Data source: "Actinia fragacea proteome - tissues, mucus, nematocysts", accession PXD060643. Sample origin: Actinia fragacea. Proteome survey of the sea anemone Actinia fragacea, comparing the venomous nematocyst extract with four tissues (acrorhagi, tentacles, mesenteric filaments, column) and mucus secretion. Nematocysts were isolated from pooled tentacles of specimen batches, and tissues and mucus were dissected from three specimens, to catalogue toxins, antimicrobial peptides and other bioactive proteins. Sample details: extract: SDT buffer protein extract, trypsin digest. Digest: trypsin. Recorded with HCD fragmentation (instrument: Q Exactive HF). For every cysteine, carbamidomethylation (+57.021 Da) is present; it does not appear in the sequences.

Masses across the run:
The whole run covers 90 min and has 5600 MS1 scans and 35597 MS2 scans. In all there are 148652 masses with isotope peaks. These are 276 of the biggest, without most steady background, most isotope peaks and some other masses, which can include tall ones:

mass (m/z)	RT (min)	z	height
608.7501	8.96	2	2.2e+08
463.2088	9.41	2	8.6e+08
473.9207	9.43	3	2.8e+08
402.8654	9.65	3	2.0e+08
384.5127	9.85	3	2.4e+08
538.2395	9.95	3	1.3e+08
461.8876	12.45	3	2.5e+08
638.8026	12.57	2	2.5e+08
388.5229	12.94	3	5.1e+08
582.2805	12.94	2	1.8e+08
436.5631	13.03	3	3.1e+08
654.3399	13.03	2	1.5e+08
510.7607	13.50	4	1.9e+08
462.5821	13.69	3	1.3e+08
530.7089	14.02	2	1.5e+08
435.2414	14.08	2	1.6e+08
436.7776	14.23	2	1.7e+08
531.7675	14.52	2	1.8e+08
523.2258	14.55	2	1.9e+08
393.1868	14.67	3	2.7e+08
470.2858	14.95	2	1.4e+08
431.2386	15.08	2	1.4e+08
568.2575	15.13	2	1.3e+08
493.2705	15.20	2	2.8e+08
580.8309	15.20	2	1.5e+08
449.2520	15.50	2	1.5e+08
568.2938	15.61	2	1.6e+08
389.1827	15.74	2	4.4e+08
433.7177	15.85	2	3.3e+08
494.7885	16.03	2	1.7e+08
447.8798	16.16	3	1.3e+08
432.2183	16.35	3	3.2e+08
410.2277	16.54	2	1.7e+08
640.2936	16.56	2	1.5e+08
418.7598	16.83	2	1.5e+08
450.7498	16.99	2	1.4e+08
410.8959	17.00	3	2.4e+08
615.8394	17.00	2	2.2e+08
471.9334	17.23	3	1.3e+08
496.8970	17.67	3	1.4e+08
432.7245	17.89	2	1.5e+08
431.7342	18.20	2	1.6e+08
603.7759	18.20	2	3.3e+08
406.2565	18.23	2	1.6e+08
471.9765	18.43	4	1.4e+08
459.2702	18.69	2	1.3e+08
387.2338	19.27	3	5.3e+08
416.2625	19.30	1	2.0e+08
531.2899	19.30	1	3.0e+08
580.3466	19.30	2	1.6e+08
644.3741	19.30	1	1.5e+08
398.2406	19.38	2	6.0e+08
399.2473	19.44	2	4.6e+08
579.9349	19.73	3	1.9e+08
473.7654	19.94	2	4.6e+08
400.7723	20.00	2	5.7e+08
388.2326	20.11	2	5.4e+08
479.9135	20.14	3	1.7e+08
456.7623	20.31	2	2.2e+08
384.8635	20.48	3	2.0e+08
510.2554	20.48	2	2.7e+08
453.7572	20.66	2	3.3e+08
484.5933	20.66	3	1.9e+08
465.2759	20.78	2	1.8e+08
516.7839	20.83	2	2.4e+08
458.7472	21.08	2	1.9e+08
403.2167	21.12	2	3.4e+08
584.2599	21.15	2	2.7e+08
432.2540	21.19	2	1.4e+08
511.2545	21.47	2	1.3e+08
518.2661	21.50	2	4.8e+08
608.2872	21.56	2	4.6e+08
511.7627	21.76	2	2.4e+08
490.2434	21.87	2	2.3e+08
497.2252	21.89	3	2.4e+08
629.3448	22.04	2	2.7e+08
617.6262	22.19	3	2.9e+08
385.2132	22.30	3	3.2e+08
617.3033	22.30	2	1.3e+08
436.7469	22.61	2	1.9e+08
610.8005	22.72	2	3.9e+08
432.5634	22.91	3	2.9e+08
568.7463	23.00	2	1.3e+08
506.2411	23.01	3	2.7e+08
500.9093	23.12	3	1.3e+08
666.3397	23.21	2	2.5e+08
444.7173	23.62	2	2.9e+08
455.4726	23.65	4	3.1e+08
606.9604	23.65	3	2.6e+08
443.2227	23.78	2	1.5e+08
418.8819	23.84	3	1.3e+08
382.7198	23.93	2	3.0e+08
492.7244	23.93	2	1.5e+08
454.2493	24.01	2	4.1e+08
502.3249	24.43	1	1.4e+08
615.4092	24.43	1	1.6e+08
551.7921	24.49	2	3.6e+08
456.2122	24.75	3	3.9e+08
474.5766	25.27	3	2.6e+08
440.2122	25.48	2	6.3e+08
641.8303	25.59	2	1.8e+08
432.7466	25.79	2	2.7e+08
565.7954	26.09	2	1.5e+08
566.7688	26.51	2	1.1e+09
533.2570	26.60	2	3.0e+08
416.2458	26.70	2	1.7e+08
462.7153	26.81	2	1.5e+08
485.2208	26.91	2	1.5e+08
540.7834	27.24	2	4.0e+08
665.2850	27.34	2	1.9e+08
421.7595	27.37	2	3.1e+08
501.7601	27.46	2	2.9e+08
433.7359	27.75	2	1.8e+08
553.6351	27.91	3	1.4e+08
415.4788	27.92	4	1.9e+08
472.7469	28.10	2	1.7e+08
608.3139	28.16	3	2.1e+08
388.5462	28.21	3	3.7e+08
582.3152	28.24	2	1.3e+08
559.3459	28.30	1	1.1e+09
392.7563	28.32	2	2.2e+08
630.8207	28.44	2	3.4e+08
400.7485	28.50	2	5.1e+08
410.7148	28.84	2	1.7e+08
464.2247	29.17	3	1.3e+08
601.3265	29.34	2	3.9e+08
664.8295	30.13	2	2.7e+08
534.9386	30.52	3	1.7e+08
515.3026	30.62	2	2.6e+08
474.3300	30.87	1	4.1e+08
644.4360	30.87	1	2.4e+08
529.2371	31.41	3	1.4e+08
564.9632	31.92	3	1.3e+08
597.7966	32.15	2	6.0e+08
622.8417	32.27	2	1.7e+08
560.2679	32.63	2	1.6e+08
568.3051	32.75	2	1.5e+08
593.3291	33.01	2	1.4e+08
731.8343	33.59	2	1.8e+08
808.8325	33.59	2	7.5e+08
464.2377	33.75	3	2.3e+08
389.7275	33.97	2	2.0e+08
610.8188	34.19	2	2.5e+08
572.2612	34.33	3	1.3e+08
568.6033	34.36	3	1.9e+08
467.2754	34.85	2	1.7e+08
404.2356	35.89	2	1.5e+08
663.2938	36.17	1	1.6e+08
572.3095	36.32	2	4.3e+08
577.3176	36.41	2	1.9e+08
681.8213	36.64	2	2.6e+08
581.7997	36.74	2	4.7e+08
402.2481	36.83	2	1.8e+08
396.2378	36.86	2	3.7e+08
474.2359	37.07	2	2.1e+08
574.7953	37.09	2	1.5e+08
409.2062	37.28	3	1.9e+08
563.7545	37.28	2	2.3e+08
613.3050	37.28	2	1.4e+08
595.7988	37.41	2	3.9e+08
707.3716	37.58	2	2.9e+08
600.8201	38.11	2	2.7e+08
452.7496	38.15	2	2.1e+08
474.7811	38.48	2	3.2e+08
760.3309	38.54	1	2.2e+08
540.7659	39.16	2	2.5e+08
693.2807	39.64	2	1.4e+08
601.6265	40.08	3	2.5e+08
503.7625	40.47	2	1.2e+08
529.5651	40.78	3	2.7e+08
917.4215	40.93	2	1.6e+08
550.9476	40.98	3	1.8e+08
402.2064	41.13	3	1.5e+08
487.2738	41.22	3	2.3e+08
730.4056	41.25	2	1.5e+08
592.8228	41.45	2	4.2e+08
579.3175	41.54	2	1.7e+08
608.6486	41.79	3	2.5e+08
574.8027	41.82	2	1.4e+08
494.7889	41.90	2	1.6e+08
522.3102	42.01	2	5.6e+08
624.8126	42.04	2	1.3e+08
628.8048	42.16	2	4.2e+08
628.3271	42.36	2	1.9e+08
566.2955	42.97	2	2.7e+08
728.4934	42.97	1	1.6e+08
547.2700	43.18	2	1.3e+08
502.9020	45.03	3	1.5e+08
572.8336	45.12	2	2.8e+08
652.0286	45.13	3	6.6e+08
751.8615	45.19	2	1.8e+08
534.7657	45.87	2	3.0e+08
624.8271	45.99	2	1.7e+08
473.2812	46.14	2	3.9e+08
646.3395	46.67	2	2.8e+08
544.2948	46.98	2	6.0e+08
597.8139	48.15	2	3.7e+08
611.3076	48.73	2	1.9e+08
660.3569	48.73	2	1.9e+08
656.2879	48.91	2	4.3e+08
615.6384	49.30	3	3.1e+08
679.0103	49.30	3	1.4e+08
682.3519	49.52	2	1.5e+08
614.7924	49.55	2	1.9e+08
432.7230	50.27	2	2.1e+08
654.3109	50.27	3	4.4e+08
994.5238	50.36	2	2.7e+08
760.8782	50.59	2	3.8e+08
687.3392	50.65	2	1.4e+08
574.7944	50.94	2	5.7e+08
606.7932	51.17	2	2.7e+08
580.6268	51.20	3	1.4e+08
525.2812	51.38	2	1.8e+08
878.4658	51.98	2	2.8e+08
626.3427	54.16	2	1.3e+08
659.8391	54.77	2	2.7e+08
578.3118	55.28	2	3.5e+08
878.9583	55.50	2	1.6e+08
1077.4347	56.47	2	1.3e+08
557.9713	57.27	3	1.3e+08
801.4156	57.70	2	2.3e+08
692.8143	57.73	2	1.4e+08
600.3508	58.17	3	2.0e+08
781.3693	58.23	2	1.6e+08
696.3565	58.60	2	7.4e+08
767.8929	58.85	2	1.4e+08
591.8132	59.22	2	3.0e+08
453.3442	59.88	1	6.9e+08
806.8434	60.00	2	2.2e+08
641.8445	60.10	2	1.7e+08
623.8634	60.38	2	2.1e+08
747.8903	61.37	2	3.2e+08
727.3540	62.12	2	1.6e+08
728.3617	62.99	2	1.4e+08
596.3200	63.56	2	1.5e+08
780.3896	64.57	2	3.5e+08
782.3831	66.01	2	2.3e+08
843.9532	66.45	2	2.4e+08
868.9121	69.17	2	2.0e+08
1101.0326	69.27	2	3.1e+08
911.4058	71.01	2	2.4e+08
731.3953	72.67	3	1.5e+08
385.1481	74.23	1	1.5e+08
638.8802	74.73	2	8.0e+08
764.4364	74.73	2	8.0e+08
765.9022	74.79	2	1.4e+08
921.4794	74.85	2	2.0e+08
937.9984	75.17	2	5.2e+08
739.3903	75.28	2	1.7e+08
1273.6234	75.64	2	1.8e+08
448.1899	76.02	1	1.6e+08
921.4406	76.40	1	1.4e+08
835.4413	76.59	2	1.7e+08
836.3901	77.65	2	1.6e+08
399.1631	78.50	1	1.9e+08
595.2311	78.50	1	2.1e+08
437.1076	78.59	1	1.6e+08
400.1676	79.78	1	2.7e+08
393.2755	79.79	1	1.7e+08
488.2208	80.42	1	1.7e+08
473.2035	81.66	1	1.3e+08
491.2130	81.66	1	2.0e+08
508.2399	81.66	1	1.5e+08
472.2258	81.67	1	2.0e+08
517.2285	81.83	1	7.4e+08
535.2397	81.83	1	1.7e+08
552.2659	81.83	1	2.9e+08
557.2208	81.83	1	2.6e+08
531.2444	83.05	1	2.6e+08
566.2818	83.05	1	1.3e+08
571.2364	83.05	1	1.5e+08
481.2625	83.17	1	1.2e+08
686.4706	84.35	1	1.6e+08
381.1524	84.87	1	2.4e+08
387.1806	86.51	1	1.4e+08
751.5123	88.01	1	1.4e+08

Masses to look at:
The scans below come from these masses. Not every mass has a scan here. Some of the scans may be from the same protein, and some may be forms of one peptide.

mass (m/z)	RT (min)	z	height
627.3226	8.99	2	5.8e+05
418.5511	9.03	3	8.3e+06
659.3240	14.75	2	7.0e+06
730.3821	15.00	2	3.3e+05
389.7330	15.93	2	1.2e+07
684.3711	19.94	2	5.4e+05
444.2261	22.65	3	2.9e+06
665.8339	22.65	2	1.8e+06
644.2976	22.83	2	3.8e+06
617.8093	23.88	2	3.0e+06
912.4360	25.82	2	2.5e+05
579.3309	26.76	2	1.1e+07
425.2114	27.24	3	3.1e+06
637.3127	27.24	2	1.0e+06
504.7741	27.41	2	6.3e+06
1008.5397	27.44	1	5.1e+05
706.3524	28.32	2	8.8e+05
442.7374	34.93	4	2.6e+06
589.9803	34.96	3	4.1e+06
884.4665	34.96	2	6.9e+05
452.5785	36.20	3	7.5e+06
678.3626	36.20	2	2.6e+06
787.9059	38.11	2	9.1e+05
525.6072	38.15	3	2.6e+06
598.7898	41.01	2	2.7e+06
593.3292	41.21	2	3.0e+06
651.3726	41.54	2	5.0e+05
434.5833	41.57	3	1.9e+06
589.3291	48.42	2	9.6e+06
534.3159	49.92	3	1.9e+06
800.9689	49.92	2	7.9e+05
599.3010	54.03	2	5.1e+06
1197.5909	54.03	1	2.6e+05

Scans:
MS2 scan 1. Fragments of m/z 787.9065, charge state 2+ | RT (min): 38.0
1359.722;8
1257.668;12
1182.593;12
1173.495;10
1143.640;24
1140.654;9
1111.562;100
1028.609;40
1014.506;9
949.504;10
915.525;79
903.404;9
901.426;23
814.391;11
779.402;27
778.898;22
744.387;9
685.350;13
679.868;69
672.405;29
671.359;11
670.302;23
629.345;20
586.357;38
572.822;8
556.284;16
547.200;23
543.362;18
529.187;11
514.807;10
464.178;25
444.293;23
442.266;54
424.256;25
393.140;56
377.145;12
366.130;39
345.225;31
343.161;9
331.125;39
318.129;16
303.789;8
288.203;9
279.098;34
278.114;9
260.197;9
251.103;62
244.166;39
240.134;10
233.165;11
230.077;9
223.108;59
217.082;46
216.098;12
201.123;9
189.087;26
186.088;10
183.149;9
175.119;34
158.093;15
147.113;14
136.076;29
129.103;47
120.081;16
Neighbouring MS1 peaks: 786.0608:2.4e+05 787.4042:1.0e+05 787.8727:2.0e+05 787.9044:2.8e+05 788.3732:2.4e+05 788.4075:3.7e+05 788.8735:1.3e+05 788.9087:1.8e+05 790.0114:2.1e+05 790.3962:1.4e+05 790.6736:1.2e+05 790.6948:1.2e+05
Marked peaks:
175.119 y1
288.203 y2
345.225 y3
444.293 y4
543.362 y5
672.405 y6
915.525 y8
1028.609 y9
514.807 y9^2+
1143.640 y10
1257.668 y11
629.345 y11^2+
679.868 y12^2+
744.387 y13^2+
217.082 b2
318.129 b3
547.200 b5
903.404 b8
158.093 y1-17
671.359 y12-17^2+
529.187 b5-18
189.087 a2
778.898 p-18^2+
331.125 int(TND)
343.161 int(NDL)
779.402 p-18^2+ isotope
ID: SETNDLKDEVVGLR
Certainty: 99%

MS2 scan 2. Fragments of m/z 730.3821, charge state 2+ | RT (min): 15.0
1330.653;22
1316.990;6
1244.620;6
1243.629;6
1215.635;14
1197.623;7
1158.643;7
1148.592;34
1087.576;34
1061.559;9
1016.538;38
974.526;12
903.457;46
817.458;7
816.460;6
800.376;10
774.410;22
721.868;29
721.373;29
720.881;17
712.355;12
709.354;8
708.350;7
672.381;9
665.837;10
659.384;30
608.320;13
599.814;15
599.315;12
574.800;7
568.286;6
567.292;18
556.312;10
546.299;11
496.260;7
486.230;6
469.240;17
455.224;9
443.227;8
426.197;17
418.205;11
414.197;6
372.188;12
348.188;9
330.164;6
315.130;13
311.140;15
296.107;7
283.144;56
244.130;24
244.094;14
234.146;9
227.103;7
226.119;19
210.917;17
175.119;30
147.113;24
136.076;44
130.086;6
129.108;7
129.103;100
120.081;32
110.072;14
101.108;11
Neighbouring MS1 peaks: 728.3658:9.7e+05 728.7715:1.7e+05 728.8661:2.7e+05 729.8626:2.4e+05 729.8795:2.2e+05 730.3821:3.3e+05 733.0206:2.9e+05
Marked peaks:
175.119 y1
418.205 y3
546.299 y4
659.384 y5
774.410 y6
903.457 y7
1016.538 y8
1087.576 y9
1215.635 y10
608.320 y10^2+
1330.653 y11
665.837 y11^2+
244.130 b2
372.188 b3
443.227 b4
556.312 b5
800.376 b7
1197.623 y10-18
599.315 y10-18^2+
599.814 y10-17^2+
226.119 b2-18
227.103 b2-17
426.197 b4-17
101.108 a1
720.881 p-18^2+
721.373 p-17^2+
244.094 int(DQ)
315.130 int(DQA)
ID: KDQAIEDLKNER via the M+1 peak
Certainty: 99%

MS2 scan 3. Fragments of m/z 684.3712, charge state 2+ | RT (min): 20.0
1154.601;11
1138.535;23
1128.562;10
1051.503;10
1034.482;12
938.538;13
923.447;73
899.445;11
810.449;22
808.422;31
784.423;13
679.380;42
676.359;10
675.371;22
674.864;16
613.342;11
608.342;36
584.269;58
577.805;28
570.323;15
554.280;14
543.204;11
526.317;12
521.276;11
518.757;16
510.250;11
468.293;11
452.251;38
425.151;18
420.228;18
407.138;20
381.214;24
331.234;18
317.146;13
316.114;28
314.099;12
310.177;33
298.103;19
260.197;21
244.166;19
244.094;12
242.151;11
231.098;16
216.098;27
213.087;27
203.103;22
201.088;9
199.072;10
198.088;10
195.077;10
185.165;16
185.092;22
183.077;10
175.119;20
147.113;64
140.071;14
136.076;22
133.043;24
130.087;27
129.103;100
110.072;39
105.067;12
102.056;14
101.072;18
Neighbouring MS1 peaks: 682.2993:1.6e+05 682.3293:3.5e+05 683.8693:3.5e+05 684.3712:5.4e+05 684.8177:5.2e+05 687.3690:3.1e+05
Marked peaks:
147.113 y1
260.197 y2
331.234 y3
468.293 y4
810.449 y7
938.538 y8
526.317 y9^2+
201.088 b2
316.114 b3
899.445 b8
518.757 b9^2+
554.280 b10^2+
129.103 y1-18
130.087 y1-17
679.380 y6-17
183.077 b2-18
298.103 b3-18
102.056 a1
674.864 p-18^2+
110.072 imm(H)
675.371 p-18^2+ isotope
ID: EADLKNEVHALK via the M+1 peak
Certainty: 99%

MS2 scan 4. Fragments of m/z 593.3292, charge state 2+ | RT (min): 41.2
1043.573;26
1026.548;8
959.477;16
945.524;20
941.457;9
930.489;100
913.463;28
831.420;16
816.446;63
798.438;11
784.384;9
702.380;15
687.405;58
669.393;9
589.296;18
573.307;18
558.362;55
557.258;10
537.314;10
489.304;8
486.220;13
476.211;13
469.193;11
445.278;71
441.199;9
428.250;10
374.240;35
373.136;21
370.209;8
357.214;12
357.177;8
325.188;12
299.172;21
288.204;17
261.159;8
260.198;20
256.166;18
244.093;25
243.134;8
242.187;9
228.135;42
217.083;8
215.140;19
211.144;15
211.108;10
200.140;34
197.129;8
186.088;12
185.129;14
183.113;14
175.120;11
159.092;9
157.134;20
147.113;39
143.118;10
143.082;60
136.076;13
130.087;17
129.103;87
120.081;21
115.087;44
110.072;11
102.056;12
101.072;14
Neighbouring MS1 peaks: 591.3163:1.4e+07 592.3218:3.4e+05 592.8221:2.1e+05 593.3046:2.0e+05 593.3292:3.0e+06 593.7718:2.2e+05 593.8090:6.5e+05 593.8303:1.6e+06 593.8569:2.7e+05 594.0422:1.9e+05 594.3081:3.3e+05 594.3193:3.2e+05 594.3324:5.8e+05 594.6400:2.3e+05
Marked peaks: none
ID: no confident match

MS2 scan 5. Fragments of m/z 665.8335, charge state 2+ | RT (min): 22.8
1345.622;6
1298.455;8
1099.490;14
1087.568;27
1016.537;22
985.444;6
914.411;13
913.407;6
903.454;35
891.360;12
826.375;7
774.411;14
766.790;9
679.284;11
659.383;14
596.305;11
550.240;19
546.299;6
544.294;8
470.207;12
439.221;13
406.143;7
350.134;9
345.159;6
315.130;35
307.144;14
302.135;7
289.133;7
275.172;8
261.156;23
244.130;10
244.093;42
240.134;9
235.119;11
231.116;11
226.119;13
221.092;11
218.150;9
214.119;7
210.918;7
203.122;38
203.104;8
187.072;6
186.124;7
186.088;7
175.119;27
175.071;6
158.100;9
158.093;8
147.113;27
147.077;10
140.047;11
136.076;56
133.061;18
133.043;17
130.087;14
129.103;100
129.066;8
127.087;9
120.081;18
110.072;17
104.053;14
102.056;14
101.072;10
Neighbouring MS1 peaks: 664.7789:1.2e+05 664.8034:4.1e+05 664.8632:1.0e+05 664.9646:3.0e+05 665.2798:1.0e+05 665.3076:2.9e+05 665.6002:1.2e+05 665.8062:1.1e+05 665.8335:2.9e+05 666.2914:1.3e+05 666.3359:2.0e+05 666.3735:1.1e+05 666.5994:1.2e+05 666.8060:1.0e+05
Marked peaks:
175.119 y1
546.299 y4
659.383 y5
774.411 y6
903.454 y7
1016.537 y8
1087.568 y9
544.294 y9^2+
244.093 b2
315.130 b3
158.093 y1-17
101.072 imm(Q)
102.056 imm(E)
ID: DQAIEDLKNER
Certainty: 99%

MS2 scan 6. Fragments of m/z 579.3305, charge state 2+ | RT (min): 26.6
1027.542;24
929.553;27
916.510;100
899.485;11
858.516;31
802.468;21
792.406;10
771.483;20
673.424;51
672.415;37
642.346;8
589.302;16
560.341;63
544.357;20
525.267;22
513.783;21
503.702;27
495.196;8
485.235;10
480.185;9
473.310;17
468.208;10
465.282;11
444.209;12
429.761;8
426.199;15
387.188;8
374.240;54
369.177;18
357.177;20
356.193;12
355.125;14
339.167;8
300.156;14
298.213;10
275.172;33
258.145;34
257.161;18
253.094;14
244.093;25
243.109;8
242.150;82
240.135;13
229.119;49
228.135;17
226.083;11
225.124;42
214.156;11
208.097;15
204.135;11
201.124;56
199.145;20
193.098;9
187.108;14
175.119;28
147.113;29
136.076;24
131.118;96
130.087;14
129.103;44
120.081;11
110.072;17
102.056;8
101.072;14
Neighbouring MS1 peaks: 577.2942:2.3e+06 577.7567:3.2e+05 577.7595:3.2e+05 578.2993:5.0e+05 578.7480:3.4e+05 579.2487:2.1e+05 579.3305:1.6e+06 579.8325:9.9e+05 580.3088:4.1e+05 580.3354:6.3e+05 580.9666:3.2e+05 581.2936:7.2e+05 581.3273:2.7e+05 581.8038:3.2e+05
Marked peaks:
147.113 y1
275.172 y2
374.240 y3
473.310 y4
560.341 y5
673.424 y6
802.468 y7
916.510 y8
242.150 b2
356.193 b3
485.235 b4
129.103 y1-18
130.087 y1-17
257.161 y2-18
258.145 y2-17
899.485 y8-17
1027.542 y9-17
513.783 y9-18^2+
225.124 b2-17
339.167 b3-17
468.208 b4-17
214.156 a2
187.108 int(SV)
199.145 int(VV)
201.124 int(IS)
226.083 int(NE-18)
228.135 int(VQ)
243.109 int(QN)
244.093 int(NE)
357.177 int(NEI)
444.209 int(NEIS)
101.072 imm(Q)
102.056 imm(E)
ID: LQNEISVVQK
Certainty: 99%

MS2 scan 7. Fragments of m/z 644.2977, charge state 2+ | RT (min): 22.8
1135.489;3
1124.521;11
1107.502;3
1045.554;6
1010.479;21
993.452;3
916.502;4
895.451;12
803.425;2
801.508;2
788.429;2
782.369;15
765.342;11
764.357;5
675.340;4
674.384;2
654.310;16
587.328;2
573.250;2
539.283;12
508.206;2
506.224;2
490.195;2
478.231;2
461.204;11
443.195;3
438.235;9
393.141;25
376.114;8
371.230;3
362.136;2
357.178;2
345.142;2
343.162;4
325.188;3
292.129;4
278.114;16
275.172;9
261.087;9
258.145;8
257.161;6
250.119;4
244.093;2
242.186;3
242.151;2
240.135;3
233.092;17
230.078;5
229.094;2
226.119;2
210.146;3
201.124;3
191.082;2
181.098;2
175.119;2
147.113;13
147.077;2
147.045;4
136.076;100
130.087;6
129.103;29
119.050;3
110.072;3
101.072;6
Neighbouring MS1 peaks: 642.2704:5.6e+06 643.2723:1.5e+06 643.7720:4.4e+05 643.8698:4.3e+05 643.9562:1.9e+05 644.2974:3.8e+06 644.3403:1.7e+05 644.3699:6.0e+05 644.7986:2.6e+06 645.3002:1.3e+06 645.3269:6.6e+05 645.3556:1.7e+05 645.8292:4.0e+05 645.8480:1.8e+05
Marked peaks:
147.113 y1
275.172 y2
438.235 y3
539.283 y4
654.310 y5
782.369 y6
895.451 y7
1010.479 y8
1124.521 y9
278.114 b2
393.141 b3
506.224 b4
129.103 y1-18
130.087 y1-17
257.161 y2-18
258.145 y2-17
764.357 y6-18
765.342 y6-17
993.452 y8-17
1107.502 y9-17
261.087 b2-17
376.114 b3-17
250.119 a2
478.231 a4
230.078 int(ND)
242.151 int(LQ)
244.093 int(QD)
292.129 int(YQ)
343.162 int(NDL)
345.142 int(QDT)
357.178 int(DLQ)
508.206 int(QDTY)
101.072 imm(Q)
136.076 imm(Y)
ID: YNDLQDTYQK
Certainty: 99%

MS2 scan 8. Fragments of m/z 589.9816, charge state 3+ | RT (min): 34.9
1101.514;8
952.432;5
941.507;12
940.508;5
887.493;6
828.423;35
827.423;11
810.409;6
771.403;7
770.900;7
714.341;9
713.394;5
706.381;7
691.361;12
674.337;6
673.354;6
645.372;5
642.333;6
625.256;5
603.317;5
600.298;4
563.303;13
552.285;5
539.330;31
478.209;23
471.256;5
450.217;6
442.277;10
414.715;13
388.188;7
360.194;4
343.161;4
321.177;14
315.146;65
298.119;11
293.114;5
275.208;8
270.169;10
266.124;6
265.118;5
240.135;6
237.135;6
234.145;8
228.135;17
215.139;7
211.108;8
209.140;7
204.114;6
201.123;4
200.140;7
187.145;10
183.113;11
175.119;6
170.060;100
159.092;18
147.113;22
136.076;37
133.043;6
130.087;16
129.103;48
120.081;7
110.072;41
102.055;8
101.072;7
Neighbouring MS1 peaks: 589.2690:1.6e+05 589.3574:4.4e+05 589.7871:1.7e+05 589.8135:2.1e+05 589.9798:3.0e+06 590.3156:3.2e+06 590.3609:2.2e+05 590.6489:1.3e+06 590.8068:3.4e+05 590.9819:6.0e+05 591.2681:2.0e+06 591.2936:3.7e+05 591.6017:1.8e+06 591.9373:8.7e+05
Marked peaks:
147.113 y1
234.145 y2
321.177 y3
450.217 y4
563.303 y5
691.361 y6
828.423 y7
414.715 y7^2+
941.507 y8
471.256 y8^2+
642.333 y11^2+
706.381 y12^2+
770.900 y13^2+
552.285 y14^3+
228.135 b2
600.298 b5
714.341 b6
827.423 b7
940.508 b8
603.317 b10^2+
129.103 y1-18
130.087 y1-17
673.354 y6-18
674.337 y6-17
211.108 b2-17
200.140 a2
343.161 int(DNI)
101.072 imm(Q)
102.055 imm(E)
110.072 imm(H)
771.403 y13^2+ isotope
ID: LNEKDNIIHQLESSK
Certainty: 99%

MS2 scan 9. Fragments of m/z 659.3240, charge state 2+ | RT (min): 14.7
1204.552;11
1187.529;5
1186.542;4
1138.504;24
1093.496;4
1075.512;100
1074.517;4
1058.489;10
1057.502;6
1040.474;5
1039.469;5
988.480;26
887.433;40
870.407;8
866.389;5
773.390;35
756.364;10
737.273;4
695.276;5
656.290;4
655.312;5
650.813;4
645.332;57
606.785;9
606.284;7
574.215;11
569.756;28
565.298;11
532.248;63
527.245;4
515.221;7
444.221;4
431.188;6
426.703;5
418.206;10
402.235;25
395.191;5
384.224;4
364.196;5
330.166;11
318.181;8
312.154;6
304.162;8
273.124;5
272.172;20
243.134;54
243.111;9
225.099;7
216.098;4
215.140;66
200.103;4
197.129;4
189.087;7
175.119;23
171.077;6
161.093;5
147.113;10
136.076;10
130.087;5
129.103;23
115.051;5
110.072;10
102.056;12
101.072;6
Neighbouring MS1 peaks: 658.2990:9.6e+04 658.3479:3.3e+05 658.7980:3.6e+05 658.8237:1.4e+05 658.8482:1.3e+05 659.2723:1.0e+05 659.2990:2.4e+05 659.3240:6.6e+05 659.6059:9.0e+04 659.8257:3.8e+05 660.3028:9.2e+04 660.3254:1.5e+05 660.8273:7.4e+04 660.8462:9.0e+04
Marked peaks:
175.119 y1
304.162 y2
418.206 y3
532.248 y4
645.332 y5
773.390 y6
887.433 y7
444.221 y7^2+
988.480 y8
1075.512 y9
1204.552 y10
243.134 b2
330.166 b3
515.221 y4-17
756.364 y6-17
870.407 y7-17
1057.502 y9-18
1058.489 y9-17
1186.542 y10-18
1187.529 y10-17
312.154 b3-18
527.245 b5-18
656.290 b6-17
215.140 a2
650.813 p-17^2+
161.093 int(ST-28)
171.077 int(ST-18)
189.087 int(ST)
216.098 int(TN)
243.111 int(NQ)
431.188 int(STNQ)
101.072 imm(Q)
102.056 imm(E)
ID: LESTNQINNER
Certainty: 99%

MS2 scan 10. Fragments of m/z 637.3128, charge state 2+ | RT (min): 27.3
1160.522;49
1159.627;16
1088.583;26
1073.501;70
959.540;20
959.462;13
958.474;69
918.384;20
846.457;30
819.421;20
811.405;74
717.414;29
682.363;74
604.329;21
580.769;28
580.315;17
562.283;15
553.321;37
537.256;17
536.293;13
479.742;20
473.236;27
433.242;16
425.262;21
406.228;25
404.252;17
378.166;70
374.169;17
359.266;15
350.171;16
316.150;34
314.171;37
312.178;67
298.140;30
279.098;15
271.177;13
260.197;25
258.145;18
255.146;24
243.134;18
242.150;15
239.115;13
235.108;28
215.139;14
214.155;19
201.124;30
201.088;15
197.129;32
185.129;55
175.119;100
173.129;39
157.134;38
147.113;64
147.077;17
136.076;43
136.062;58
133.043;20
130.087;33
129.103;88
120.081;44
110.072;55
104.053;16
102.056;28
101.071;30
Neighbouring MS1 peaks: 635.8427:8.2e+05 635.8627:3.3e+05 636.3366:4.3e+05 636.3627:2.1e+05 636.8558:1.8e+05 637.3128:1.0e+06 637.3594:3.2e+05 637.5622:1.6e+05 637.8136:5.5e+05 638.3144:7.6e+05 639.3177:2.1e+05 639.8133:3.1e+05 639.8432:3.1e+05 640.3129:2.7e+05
Marked peaks:
175.119 y1
312.178 y2
425.262 y3
553.321 y4
682.363 y5
811.405 y6
958.474 y7
479.742 y7^2+
1073.501 y8
537.256 y8^2+
580.769 y9^2+
201.124 b2
316.150 b3
536.293 y4-17
298.140 b3-18
173.129 a2
214.155 int(QI-28)
242.150 int(QI)
101.071 imm(Q)
102.056 imm(E)
110.072 imm(H)
120.081 imm(F)
ID: LSDFEEQIHR
Certainty: 99%
Probable co-eluting peptide: IAELELAEKEK/2 at m/z 636.86, with y1 147.113, b2 185.129, b3 314.171, y3 404.252, y5 604.329, y6 717.414, y7 846.457, y8 959.540, y9 1088.583, y10 1159.627

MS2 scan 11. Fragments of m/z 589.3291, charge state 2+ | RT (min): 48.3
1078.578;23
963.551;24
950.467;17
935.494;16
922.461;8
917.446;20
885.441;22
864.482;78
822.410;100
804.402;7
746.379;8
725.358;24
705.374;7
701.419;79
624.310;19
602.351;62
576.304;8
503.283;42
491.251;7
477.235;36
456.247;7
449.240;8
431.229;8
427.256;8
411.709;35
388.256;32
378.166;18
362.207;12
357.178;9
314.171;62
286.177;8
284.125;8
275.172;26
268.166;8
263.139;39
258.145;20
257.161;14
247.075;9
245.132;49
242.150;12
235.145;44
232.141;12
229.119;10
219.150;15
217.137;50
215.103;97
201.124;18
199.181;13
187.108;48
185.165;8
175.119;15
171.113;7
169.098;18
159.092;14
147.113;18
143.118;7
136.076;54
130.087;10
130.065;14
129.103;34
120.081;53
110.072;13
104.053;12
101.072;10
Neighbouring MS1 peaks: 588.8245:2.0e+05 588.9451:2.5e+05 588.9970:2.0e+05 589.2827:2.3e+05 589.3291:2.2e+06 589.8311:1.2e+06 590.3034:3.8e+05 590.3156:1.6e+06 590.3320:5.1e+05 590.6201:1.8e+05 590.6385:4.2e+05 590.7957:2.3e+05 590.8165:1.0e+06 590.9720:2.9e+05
Marked peaks:
147.113 y1
275.172 y2
388.256 y3
503.283 y4
602.351 y5
701.419 y6
864.482 y7
963.551 y8
1078.578 y9
215.103 b2
314.171 b3
477.235 b4
576.304 b5
129.103 y1-18
130.087 y1-17
257.161 y2-18
258.145 y2-17
187.108 a2
286.177 a3
449.240 a4
201.124 int(DL-28)
229.119 int(DL)
235.145 int(VY-28)
242.150 int(LQ)
263.139 int(VY)
357.178 int(DLQ)
362.207 int(VYV)
378.166 int(DVY)
427.256 int(VVDL)
456.247 int(VDLQ)
101.072 imm(Q)
136.076 imm(Y)
ID: VDVYVVDLQK
Certainty: 99%

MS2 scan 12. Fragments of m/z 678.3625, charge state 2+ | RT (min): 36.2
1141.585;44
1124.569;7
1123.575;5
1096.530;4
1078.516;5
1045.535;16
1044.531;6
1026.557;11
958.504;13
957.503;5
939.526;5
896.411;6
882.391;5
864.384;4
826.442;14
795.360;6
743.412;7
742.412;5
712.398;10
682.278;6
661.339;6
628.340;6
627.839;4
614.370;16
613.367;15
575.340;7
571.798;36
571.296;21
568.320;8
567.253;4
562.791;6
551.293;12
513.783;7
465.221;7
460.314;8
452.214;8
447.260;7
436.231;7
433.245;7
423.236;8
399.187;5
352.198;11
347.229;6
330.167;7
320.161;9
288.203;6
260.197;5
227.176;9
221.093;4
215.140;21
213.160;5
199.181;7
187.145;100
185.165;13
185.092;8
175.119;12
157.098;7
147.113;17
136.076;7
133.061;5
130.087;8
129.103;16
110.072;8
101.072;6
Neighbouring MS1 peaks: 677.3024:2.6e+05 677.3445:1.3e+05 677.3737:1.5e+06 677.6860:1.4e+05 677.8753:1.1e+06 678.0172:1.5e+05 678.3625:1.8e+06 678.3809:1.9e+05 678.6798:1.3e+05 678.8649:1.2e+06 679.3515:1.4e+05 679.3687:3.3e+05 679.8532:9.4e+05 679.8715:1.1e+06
Marked peaks:
147.113 y1
260.197 y2
347.229 y3
460.314 y4
575.340 y5
712.398 y6
826.442 y7
939.526 y8
1026.557 y9
513.783 y9^2+
1141.585 y10
571.296 y10^2+
627.839 y11^2+
215.140 b2
330.167 b3
896.411 b8
1096.530 b10
129.103 y1-18
130.087 y1-17
1123.575 y10-18
1124.569 y10-17
399.187 b4-18
1078.516 b10-18
187.145 a2
110.072 imm(H)
628.340 y11^2+ isotope
ID: TIDSLNHDLSLK
Certainty: 99%
Probable co-eluting peptide: VLPSSQEPVELR/2 at m/z 677.37, with y1 175.119, b2 213.160, y2 288.203, y5 613.367, y6 742.412, y8 957.503, y9 1044.531

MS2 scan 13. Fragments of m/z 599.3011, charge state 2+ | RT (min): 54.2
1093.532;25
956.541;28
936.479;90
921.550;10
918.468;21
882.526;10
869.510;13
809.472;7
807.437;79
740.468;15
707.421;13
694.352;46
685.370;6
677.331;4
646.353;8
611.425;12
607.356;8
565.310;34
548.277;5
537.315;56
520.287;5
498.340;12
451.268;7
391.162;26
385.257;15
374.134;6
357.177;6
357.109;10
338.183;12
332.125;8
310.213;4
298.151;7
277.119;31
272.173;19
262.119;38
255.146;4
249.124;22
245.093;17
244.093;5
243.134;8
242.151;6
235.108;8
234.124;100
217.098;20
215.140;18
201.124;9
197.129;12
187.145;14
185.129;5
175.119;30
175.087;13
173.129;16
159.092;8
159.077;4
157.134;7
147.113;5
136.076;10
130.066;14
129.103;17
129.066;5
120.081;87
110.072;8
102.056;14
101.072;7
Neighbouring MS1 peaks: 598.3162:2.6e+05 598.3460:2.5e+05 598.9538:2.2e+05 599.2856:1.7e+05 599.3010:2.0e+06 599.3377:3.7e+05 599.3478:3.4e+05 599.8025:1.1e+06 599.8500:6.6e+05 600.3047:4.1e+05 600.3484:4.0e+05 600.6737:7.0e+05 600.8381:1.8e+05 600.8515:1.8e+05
Marked peaks:
175.119 y1
338.183 y2
451.268 y3
565.310 y4
694.352 y5
807.437 y6
936.479 y7
262.119 b2
391.162 b3
677.331 y5-17
918.468 y7-18
245.093 b2-17
374.134 b3-17
234.124 a2
215.140 int(EL-28)
243.134 int(EL)
244.093 int(EN)
249.124 int(FE-28)
277.119 int(FE)
357.177 int(LEN)
102.056 imm(E)
120.081 imm(F)
136.076 imm(Y)
ID: NFELENLYR
Certainty: 99%

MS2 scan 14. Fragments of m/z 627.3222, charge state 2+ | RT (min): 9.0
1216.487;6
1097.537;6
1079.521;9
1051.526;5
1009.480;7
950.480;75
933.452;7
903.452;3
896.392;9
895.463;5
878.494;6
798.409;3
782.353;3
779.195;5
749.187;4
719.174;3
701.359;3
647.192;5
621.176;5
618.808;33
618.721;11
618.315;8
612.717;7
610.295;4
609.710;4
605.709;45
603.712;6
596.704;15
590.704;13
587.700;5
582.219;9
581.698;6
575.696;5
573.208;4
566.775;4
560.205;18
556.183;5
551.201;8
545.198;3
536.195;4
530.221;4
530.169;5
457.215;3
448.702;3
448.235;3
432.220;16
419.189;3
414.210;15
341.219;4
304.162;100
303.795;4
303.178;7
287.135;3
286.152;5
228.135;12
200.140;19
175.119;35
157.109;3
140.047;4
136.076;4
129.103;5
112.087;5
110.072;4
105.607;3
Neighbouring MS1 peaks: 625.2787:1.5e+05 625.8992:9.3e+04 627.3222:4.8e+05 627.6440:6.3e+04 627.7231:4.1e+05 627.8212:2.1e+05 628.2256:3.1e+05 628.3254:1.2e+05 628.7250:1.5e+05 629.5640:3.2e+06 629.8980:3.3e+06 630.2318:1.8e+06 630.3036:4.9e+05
Marked peaks:
175.119 y1
304.162 y2
419.189 y3
457.215 y7^2+
228.135 b2
341.219 b3
950.480 b8
1079.521 b9
157.109 y1-18
286.152 y2-18
287.135 y2-17
782.353 y6-17
896.392 y7-17
448.702 y7-17^2+
1009.480 y8-17
933.452 b8-17
200.140 a2
1051.526 a9
618.315 p-18^2+
618.808 p-17^2+
110.072 imm(H)
112.087 imm(R-17)
ID: NLLNSHRDER
Certainty: 98%

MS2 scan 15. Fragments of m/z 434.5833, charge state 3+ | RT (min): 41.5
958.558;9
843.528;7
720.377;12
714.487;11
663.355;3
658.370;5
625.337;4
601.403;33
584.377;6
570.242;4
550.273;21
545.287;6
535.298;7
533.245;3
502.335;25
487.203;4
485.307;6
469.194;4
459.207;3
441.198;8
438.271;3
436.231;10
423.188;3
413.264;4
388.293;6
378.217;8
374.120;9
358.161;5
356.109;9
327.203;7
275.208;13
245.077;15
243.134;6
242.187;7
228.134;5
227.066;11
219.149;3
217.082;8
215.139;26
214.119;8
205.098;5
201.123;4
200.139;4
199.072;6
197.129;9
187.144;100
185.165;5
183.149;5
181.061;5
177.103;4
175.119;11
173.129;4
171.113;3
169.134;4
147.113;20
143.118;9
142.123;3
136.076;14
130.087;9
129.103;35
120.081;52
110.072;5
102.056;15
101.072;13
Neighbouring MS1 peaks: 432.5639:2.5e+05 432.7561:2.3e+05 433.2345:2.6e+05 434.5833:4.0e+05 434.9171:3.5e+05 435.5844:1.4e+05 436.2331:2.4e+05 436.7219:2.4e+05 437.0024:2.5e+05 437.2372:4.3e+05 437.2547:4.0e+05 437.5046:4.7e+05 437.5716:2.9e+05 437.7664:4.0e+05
Marked peaks:
147.113 y1
275.208 y2
388.293 y3
502.335 y4
601.403 y5
714.487 y6
843.528 y7
958.558 y8
215.139 b2
459.207 b4
129.103 y1-18
130.087 y1-17
485.307 y4-17
584.377 y5-17
413.264 y7-18^2+
535.298 y9-18^2+
197.129 b2-18
441.198 b4-18
570.242 b5-18
187.144 a2
200.139 int(NL-28)
214.119 int(VN)
217.082 int(ED-28)
227.066 int(ED-18)
228.134 int(NL)
242.187 int(LK)
243.134 int(LE)
245.077 int(ED)
327.203 int(IVN)
356.109 int(EDE-18)
358.161 int(LED)
374.120 int(EDE)
487.203 int(LEDE)
102.056 imm(E)
ID: TLEDEIVNLKK
Certainty: 99%

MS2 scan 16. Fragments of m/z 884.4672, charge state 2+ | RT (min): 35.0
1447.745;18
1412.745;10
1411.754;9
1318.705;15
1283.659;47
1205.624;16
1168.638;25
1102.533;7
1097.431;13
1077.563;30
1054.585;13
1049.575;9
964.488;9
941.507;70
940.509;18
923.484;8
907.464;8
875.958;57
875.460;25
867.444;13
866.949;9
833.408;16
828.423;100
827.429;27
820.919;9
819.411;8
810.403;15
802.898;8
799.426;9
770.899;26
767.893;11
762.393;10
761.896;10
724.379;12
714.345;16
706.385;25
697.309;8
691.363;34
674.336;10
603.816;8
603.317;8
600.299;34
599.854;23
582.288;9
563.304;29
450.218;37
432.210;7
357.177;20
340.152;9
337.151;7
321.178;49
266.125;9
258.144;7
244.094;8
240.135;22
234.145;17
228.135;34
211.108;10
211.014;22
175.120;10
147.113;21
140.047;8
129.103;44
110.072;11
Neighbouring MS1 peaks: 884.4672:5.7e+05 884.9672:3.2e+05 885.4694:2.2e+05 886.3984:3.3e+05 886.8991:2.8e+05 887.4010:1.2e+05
Same neutral mass as scan 8, at another charge and at about the same time. Recurring here: that scan's y3, y4, y5, y6, y7, y8, y12^2+ and y13^2+.
Marked peaks:
147.113 y1
234.145 y2
321.178 y3
450.218 y4
563.304 y5
691.363 y6
828.423 y7
941.507 y8
1054.585 y9
1168.638 y10
1283.659 y11
1411.754 y12
706.385 y12^2+
770.899 y13^2+
228.135 b2
357.177 b3
600.299 b5
714.345 b6
827.429 b7
940.509 b8
1077.563 b9
1205.624 b10
603.317 b10^2+
1318.705 b11
1447.745 b12
724.379 b12^2+
767.893 b13^2+
129.103 y1-18
432.210 y4-18
674.336 y6-17
761.896 y13-18^2+
762.393 y13-17^2+
819.411 y14-17^2+
211.108 b2-17
340.152 b3-17
582.288 b5-18
697.309 b6-17
810.403 b7-17
923.484 b8-17
802.898 b14-17^2+
799.426 a7
1049.575 a9
875.460 p-18^2+
875.958 p-17^2+
240.135 int(EK-18)
244.094 int(NE)
258.144 int(EK)
266.125 int(HQ)
110.072 imm(H)
603.816 b10^2+ isotope
ID: LNEKDNIIHQLESSK
Certainty: 99%

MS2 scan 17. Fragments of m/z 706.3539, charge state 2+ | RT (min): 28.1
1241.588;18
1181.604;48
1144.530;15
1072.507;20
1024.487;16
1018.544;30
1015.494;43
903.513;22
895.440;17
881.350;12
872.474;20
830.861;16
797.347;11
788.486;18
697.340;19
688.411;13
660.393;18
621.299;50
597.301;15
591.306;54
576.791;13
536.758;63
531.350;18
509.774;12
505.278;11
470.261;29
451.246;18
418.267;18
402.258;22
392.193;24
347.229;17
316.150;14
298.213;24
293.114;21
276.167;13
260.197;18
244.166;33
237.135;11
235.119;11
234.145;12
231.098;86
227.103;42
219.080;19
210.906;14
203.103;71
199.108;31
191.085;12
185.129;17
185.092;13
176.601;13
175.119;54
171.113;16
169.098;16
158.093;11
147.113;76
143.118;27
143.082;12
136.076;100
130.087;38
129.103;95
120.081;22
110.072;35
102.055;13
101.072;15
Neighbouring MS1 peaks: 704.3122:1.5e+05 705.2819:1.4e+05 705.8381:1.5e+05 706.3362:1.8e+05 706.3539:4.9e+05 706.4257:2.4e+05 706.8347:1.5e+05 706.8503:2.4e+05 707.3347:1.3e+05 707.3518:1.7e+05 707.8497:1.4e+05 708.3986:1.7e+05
Marked peaks:
147.113 y1
260.197 y2
347.229 y3
418.267 y4
531.350 y5
660.393 y6
788.486 y7
903.513 y8
1018.544 y9
509.774 y9^2+
1181.604 y10
591.306 y10^2+
231.098 b2
881.350 b7
129.103 y1-18
130.087 y1-17
203.103 a2
697.340 p-18^2+
102.055 imm(E)
136.076 imm(Y)
ID: TEYDDKEIASLK
Certainty: 99%

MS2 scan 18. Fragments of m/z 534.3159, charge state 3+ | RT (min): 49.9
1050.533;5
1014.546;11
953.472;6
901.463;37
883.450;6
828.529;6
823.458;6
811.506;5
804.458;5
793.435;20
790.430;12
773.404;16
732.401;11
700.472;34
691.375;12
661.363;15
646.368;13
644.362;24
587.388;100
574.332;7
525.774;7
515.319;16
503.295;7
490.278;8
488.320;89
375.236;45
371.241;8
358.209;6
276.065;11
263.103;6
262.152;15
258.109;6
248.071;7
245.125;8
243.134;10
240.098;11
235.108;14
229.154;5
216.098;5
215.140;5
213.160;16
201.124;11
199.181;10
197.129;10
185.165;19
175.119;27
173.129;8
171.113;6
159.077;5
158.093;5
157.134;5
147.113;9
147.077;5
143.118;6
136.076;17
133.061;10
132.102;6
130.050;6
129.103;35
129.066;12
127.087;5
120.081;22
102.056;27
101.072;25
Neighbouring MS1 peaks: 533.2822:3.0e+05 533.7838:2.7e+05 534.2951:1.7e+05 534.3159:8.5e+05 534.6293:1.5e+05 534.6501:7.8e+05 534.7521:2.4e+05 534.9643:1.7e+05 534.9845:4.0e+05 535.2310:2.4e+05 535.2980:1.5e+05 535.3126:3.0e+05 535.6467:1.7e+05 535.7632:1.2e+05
Marked peaks:
175.119 y1
262.152 y2
375.236 y3
488.320 y4
587.388 y5
700.472 y6
828.529 y7
515.319 b5
644.362 b6
773.404 b7
901.463 b8
1014.546 b9
158.093 y1-17
245.125 y2-17
358.209 y3-17
811.506 y7-17
883.450 b8-18
173.129 int(SL-28)
185.165 int(IV-28)
201.124 int(SL)
213.160 int(IV)
215.140 int(LE-28)
240.098 int(EQ-18)
243.134 int(LE)
258.109 int(EQ)
101.072 imm(Q)
102.056 imm(E)
ID: KVSSLEEQIVILSR
Certainty: 99%

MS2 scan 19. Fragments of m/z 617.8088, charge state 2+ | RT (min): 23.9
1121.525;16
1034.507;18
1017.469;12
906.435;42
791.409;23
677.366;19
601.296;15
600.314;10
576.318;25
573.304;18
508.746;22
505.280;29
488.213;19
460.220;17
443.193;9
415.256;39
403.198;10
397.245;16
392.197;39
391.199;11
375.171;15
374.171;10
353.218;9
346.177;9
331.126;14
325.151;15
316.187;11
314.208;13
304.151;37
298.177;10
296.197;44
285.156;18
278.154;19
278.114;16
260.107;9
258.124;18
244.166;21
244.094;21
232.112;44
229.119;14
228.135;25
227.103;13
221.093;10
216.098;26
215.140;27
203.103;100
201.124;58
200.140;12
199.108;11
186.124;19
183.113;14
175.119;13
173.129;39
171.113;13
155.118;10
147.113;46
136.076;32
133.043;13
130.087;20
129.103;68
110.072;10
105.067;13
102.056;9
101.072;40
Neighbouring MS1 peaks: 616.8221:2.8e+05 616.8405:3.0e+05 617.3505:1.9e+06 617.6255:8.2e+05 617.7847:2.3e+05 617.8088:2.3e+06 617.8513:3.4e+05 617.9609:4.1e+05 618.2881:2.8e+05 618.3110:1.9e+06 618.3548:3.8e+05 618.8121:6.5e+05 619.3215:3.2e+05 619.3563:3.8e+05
Marked peaks:
147.113 y1
278.154 y2
392.197 y3
505.280 y4
576.318 y5
677.366 y6
791.409 y7
906.435 y8
1121.525 y10
201.124 b2
129.103 y1-18
130.087 y1-17
375.171 y3-17
1017.469 y9-17
508.746 y9-18^2+
183.113 b2-18
173.129 a2
331.126 int(SQD)
101.072 imm(Q)
ID: LSQDNTALNMK
Certainty: 99%

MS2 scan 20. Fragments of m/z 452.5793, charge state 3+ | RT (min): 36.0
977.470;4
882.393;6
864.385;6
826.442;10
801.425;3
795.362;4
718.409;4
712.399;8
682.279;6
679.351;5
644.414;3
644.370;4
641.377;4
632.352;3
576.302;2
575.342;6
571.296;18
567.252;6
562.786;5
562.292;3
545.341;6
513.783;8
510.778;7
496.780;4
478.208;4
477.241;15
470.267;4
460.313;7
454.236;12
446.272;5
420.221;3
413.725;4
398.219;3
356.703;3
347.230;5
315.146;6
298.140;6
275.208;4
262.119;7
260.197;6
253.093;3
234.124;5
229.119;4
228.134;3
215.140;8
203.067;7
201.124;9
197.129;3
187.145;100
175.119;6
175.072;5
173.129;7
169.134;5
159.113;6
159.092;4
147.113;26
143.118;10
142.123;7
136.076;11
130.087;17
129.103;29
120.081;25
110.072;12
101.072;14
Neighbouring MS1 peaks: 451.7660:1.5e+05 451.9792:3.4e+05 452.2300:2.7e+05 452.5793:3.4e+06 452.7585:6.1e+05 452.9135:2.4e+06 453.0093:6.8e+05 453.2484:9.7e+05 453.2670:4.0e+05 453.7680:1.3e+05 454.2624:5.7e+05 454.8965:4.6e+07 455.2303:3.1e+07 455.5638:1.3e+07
Same neutral mass as scan 12, in a different charge state and at about the same time. Shared peaks include that scan's y2, y3, y4, y5, y6, y7, y9^2+ and y10^2+.
Marked peaks:
147.113 y1
260.197 y2
347.230 y3
460.313 y4
575.342 y5
712.399 y6
356.703 y6^2+
826.442 y7
413.725 y7^2+
470.267 y8^2+
513.783 y9^2+
571.296 y10^2+
215.140 b2
129.103 y1-18
130.087 y1-17
562.292 y10-18^2+
562.786 y10-17^2+
197.129 b2-18
187.145 a2
173.129 int(SL-28)
175.072 int(DS-28)
201.124 int(SL)
203.067 int(DS)
228.134 int(LN)
229.119 int(ID)
253.093 int(HD)
110.072 imm(H)
ID: TIDSLNHDLSLK
Certainty: 99%

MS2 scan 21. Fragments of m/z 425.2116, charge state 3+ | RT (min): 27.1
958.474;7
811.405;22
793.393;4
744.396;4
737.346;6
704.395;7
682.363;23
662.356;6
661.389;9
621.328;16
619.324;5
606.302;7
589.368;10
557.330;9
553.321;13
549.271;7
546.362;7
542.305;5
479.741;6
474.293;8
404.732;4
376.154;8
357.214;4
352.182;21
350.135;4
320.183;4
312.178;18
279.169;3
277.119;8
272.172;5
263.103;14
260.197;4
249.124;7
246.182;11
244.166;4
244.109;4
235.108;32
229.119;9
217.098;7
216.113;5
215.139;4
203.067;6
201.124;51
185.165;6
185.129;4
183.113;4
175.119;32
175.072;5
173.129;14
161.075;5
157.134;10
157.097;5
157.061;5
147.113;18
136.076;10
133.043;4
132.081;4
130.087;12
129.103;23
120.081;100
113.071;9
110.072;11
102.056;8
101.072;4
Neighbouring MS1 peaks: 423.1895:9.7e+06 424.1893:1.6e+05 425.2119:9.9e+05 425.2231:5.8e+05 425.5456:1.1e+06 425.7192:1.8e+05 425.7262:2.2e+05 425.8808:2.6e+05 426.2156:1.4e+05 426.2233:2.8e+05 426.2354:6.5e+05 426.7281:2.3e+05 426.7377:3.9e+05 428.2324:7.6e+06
The same neutral mass as scan 10, at another charge and at about the same time. Recurring here: that scan's b2, y1, y2, y4, y5, y6, y7 and y7^2+.
Marked peaks:
175.119 y1
312.178 y2
553.321 y4
682.363 y5
811.405 y6
958.474 y7
479.741 y7^2+
201.124 b2
793.393 y6-18
183.113 b2-18
173.129 a2
175.072 int(SD-28)
203.067 int(SD)
235.108 int(DF-28)
249.124 int(FE-28)
263.103 int(DF)
277.119 int(FE)
350.135 int(SDF)
101.072 imm(Q)
102.056 imm(E)
110.072 imm(H)
120.081 imm(F)
ID: LSDFEEQIHR
Certainty: 99%

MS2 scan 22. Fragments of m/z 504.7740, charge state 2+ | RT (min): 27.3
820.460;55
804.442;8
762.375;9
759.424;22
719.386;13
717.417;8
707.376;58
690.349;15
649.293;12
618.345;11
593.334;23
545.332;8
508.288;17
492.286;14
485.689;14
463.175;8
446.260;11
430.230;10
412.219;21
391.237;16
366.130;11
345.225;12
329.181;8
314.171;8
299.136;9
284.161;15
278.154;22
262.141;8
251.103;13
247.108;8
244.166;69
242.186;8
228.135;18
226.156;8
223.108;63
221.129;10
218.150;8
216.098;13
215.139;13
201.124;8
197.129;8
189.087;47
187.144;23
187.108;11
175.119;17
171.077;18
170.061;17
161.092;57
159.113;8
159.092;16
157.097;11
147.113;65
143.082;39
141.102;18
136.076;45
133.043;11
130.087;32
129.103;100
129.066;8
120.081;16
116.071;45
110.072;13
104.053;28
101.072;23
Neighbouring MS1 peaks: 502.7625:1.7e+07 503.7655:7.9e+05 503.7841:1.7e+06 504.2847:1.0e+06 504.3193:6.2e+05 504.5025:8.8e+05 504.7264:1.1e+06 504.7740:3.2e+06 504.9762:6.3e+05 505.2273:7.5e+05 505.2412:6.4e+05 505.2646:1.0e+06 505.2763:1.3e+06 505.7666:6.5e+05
Marked peaks:
147.113 y1
278.154 y2
391.237 y3
492.286 y4
593.334 y5
707.376 y6
820.460 y7
189.087 b2
129.103 y1-18
130.087 y1-17
690.349 y6-17
171.077 b2-18
284.161 b3-18
161.092 a2
329.181 int(TLN)
430.230 int(TLNT)
104.053 imm(M)
ID: STLNTTLMK
Certainty: 99%

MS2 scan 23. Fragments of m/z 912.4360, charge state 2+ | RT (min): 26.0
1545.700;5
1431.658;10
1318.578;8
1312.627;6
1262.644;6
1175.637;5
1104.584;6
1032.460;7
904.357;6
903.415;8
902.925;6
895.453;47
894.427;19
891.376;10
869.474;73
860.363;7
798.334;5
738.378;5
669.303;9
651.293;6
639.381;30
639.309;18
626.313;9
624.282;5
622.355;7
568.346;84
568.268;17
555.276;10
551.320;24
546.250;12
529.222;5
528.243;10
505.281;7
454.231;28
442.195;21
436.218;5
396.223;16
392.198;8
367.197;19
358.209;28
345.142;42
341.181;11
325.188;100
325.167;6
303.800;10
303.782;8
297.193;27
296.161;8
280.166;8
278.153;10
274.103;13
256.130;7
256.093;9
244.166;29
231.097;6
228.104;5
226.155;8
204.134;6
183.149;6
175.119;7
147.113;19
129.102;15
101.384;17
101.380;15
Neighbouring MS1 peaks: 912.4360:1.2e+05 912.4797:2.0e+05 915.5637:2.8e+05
Marked peaks:
147.113 y1
278.153 y2
392.198 y3
505.281 y4
231.097 b2
1032.460 b9
624.282 b11^2+
1318.578 b12
1431.658 b13
1545.700 b14
129.102 y1-18
902.925 p-18^2+
903.415 p-17^2+
ID: TESDRLSQDNTALNMK via the M+1 peak
Certainty: 90%

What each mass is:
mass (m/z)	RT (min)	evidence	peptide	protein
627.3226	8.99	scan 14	NLLNSHRDER	Major antigen-like (A0A6P8ILJ0)
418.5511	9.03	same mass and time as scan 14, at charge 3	NLLNSHRDER	Major antigen-like (A0A6P8ILJ0)
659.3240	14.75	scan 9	LESTNQINNER	Major antigen-like (A0A6P8ILJ0)
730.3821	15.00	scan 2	KDQAIEDLKNER via the M+1 peak	Major antigen-like (A0A6P8ILJ0)
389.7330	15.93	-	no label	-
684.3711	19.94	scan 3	EADLKNEVHALK via the M+1 peak	Major antigen-like (A0A6P8ILJ0)
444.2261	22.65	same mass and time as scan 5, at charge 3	DQAIEDLKNER	Major antigen-like (A0A6P8ILJ0)
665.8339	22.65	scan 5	DQAIEDLKNER	Major antigen-like (A0A6P8ILJ0)
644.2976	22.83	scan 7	YNDLQDTYQK	Major antigen-like (A0A6P8ILJ0)
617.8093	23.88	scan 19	LSQDNTALNMK	Major antigen-like (A0A6P8ILJ0)
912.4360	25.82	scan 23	TESDRLSQDNTALNMK via the M+1 peak	Major antigen-like (A0A6P8ILJ0)
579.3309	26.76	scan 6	LQNEISVVQK	Major antigen-like (A0A6P8ILJ0)
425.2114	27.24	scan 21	LSDFEEQIHR	Major antigen-like (A0A6P8ILJ0)
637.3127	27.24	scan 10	LSDFEEQIHR	Major antigen-like (A0A6P8ILJ0)
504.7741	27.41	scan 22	STLNTTLMK	Major antigen-like (A0A6P8ILJ0)
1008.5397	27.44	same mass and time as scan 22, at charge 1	STLNTTLMK	Major antigen-like (A0A6P8ILJ0)
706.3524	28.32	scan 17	TEYDDKEIASLK	Major antigen-like (A0A6P8ILJ0)
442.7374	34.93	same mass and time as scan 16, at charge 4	LNEKDNIIHQLESSK	Major antigen-like (A0A6P8ILJ0)
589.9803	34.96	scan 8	LNEKDNIIHQLESSK	Major antigen-like (A0A6P8ILJ0)
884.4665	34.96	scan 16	LNEKDNIIHQLESSK	Major antigen-like (A0A6P8ILJ0)
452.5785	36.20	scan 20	TIDSLNHDLSLK	Major antigen-like (A0A6P8ILJ0)
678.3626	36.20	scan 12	TIDSLNHDLSLK	Major antigen-like (A0A6P8ILJ0)
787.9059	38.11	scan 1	SETNDLKDEVVGLR	Major antigen-like (A0A6P8ILJ0)
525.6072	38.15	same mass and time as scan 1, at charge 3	SETNDLKDEVVGLR	Major antigen-like (A0A6P8ILJ0)
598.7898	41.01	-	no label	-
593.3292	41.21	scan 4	no label	-
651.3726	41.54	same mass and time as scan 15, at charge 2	TLEDEIVNLKK	Major antigen-like (A0A6P8ILJ0)
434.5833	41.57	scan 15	TLEDEIVNLKK	Major antigen-like (A0A6P8ILJ0)
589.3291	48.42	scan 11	VDVYVVDLQK	Major antigen-like (A0A6P8ILJ0)
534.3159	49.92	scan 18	KVSSLEEQIVILSR	Major antigen-like (A0A6P8ILJ0)
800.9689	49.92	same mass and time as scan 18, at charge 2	KVSSLEEQIVILSR	Major antigen-like (A0A6P8ILJ0)
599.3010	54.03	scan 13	NFELENLYR	Major antigen-like (A0A6P8ILJ0)
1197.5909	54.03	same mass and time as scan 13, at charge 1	NFELENLYR	Major antigen-like (A0A6P8ILJ0)

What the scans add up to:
- Scans 1, 2, 3, 5, 6, 7, 8, 9, 10, 11, 12, 13, 14, 15, 16, 17, 18, 19, 20, 21, 22 and 23: 19 peptides of Major antigen-like (LOC116302482, A0A6P8ILJ0, Actinia tenebrosa). These scans cover residues 1229-1237, 1243-1254, 1320-1331, 1369-1383, 1452-1465, 1479-1488, 1502-1523, 1577-1590, 1624-1634, 1761-1769, 1812-1821, 1884-1894, 1901-1916, 2025-2034, 2060-2069 and 2101-2112 of its 3603 residues.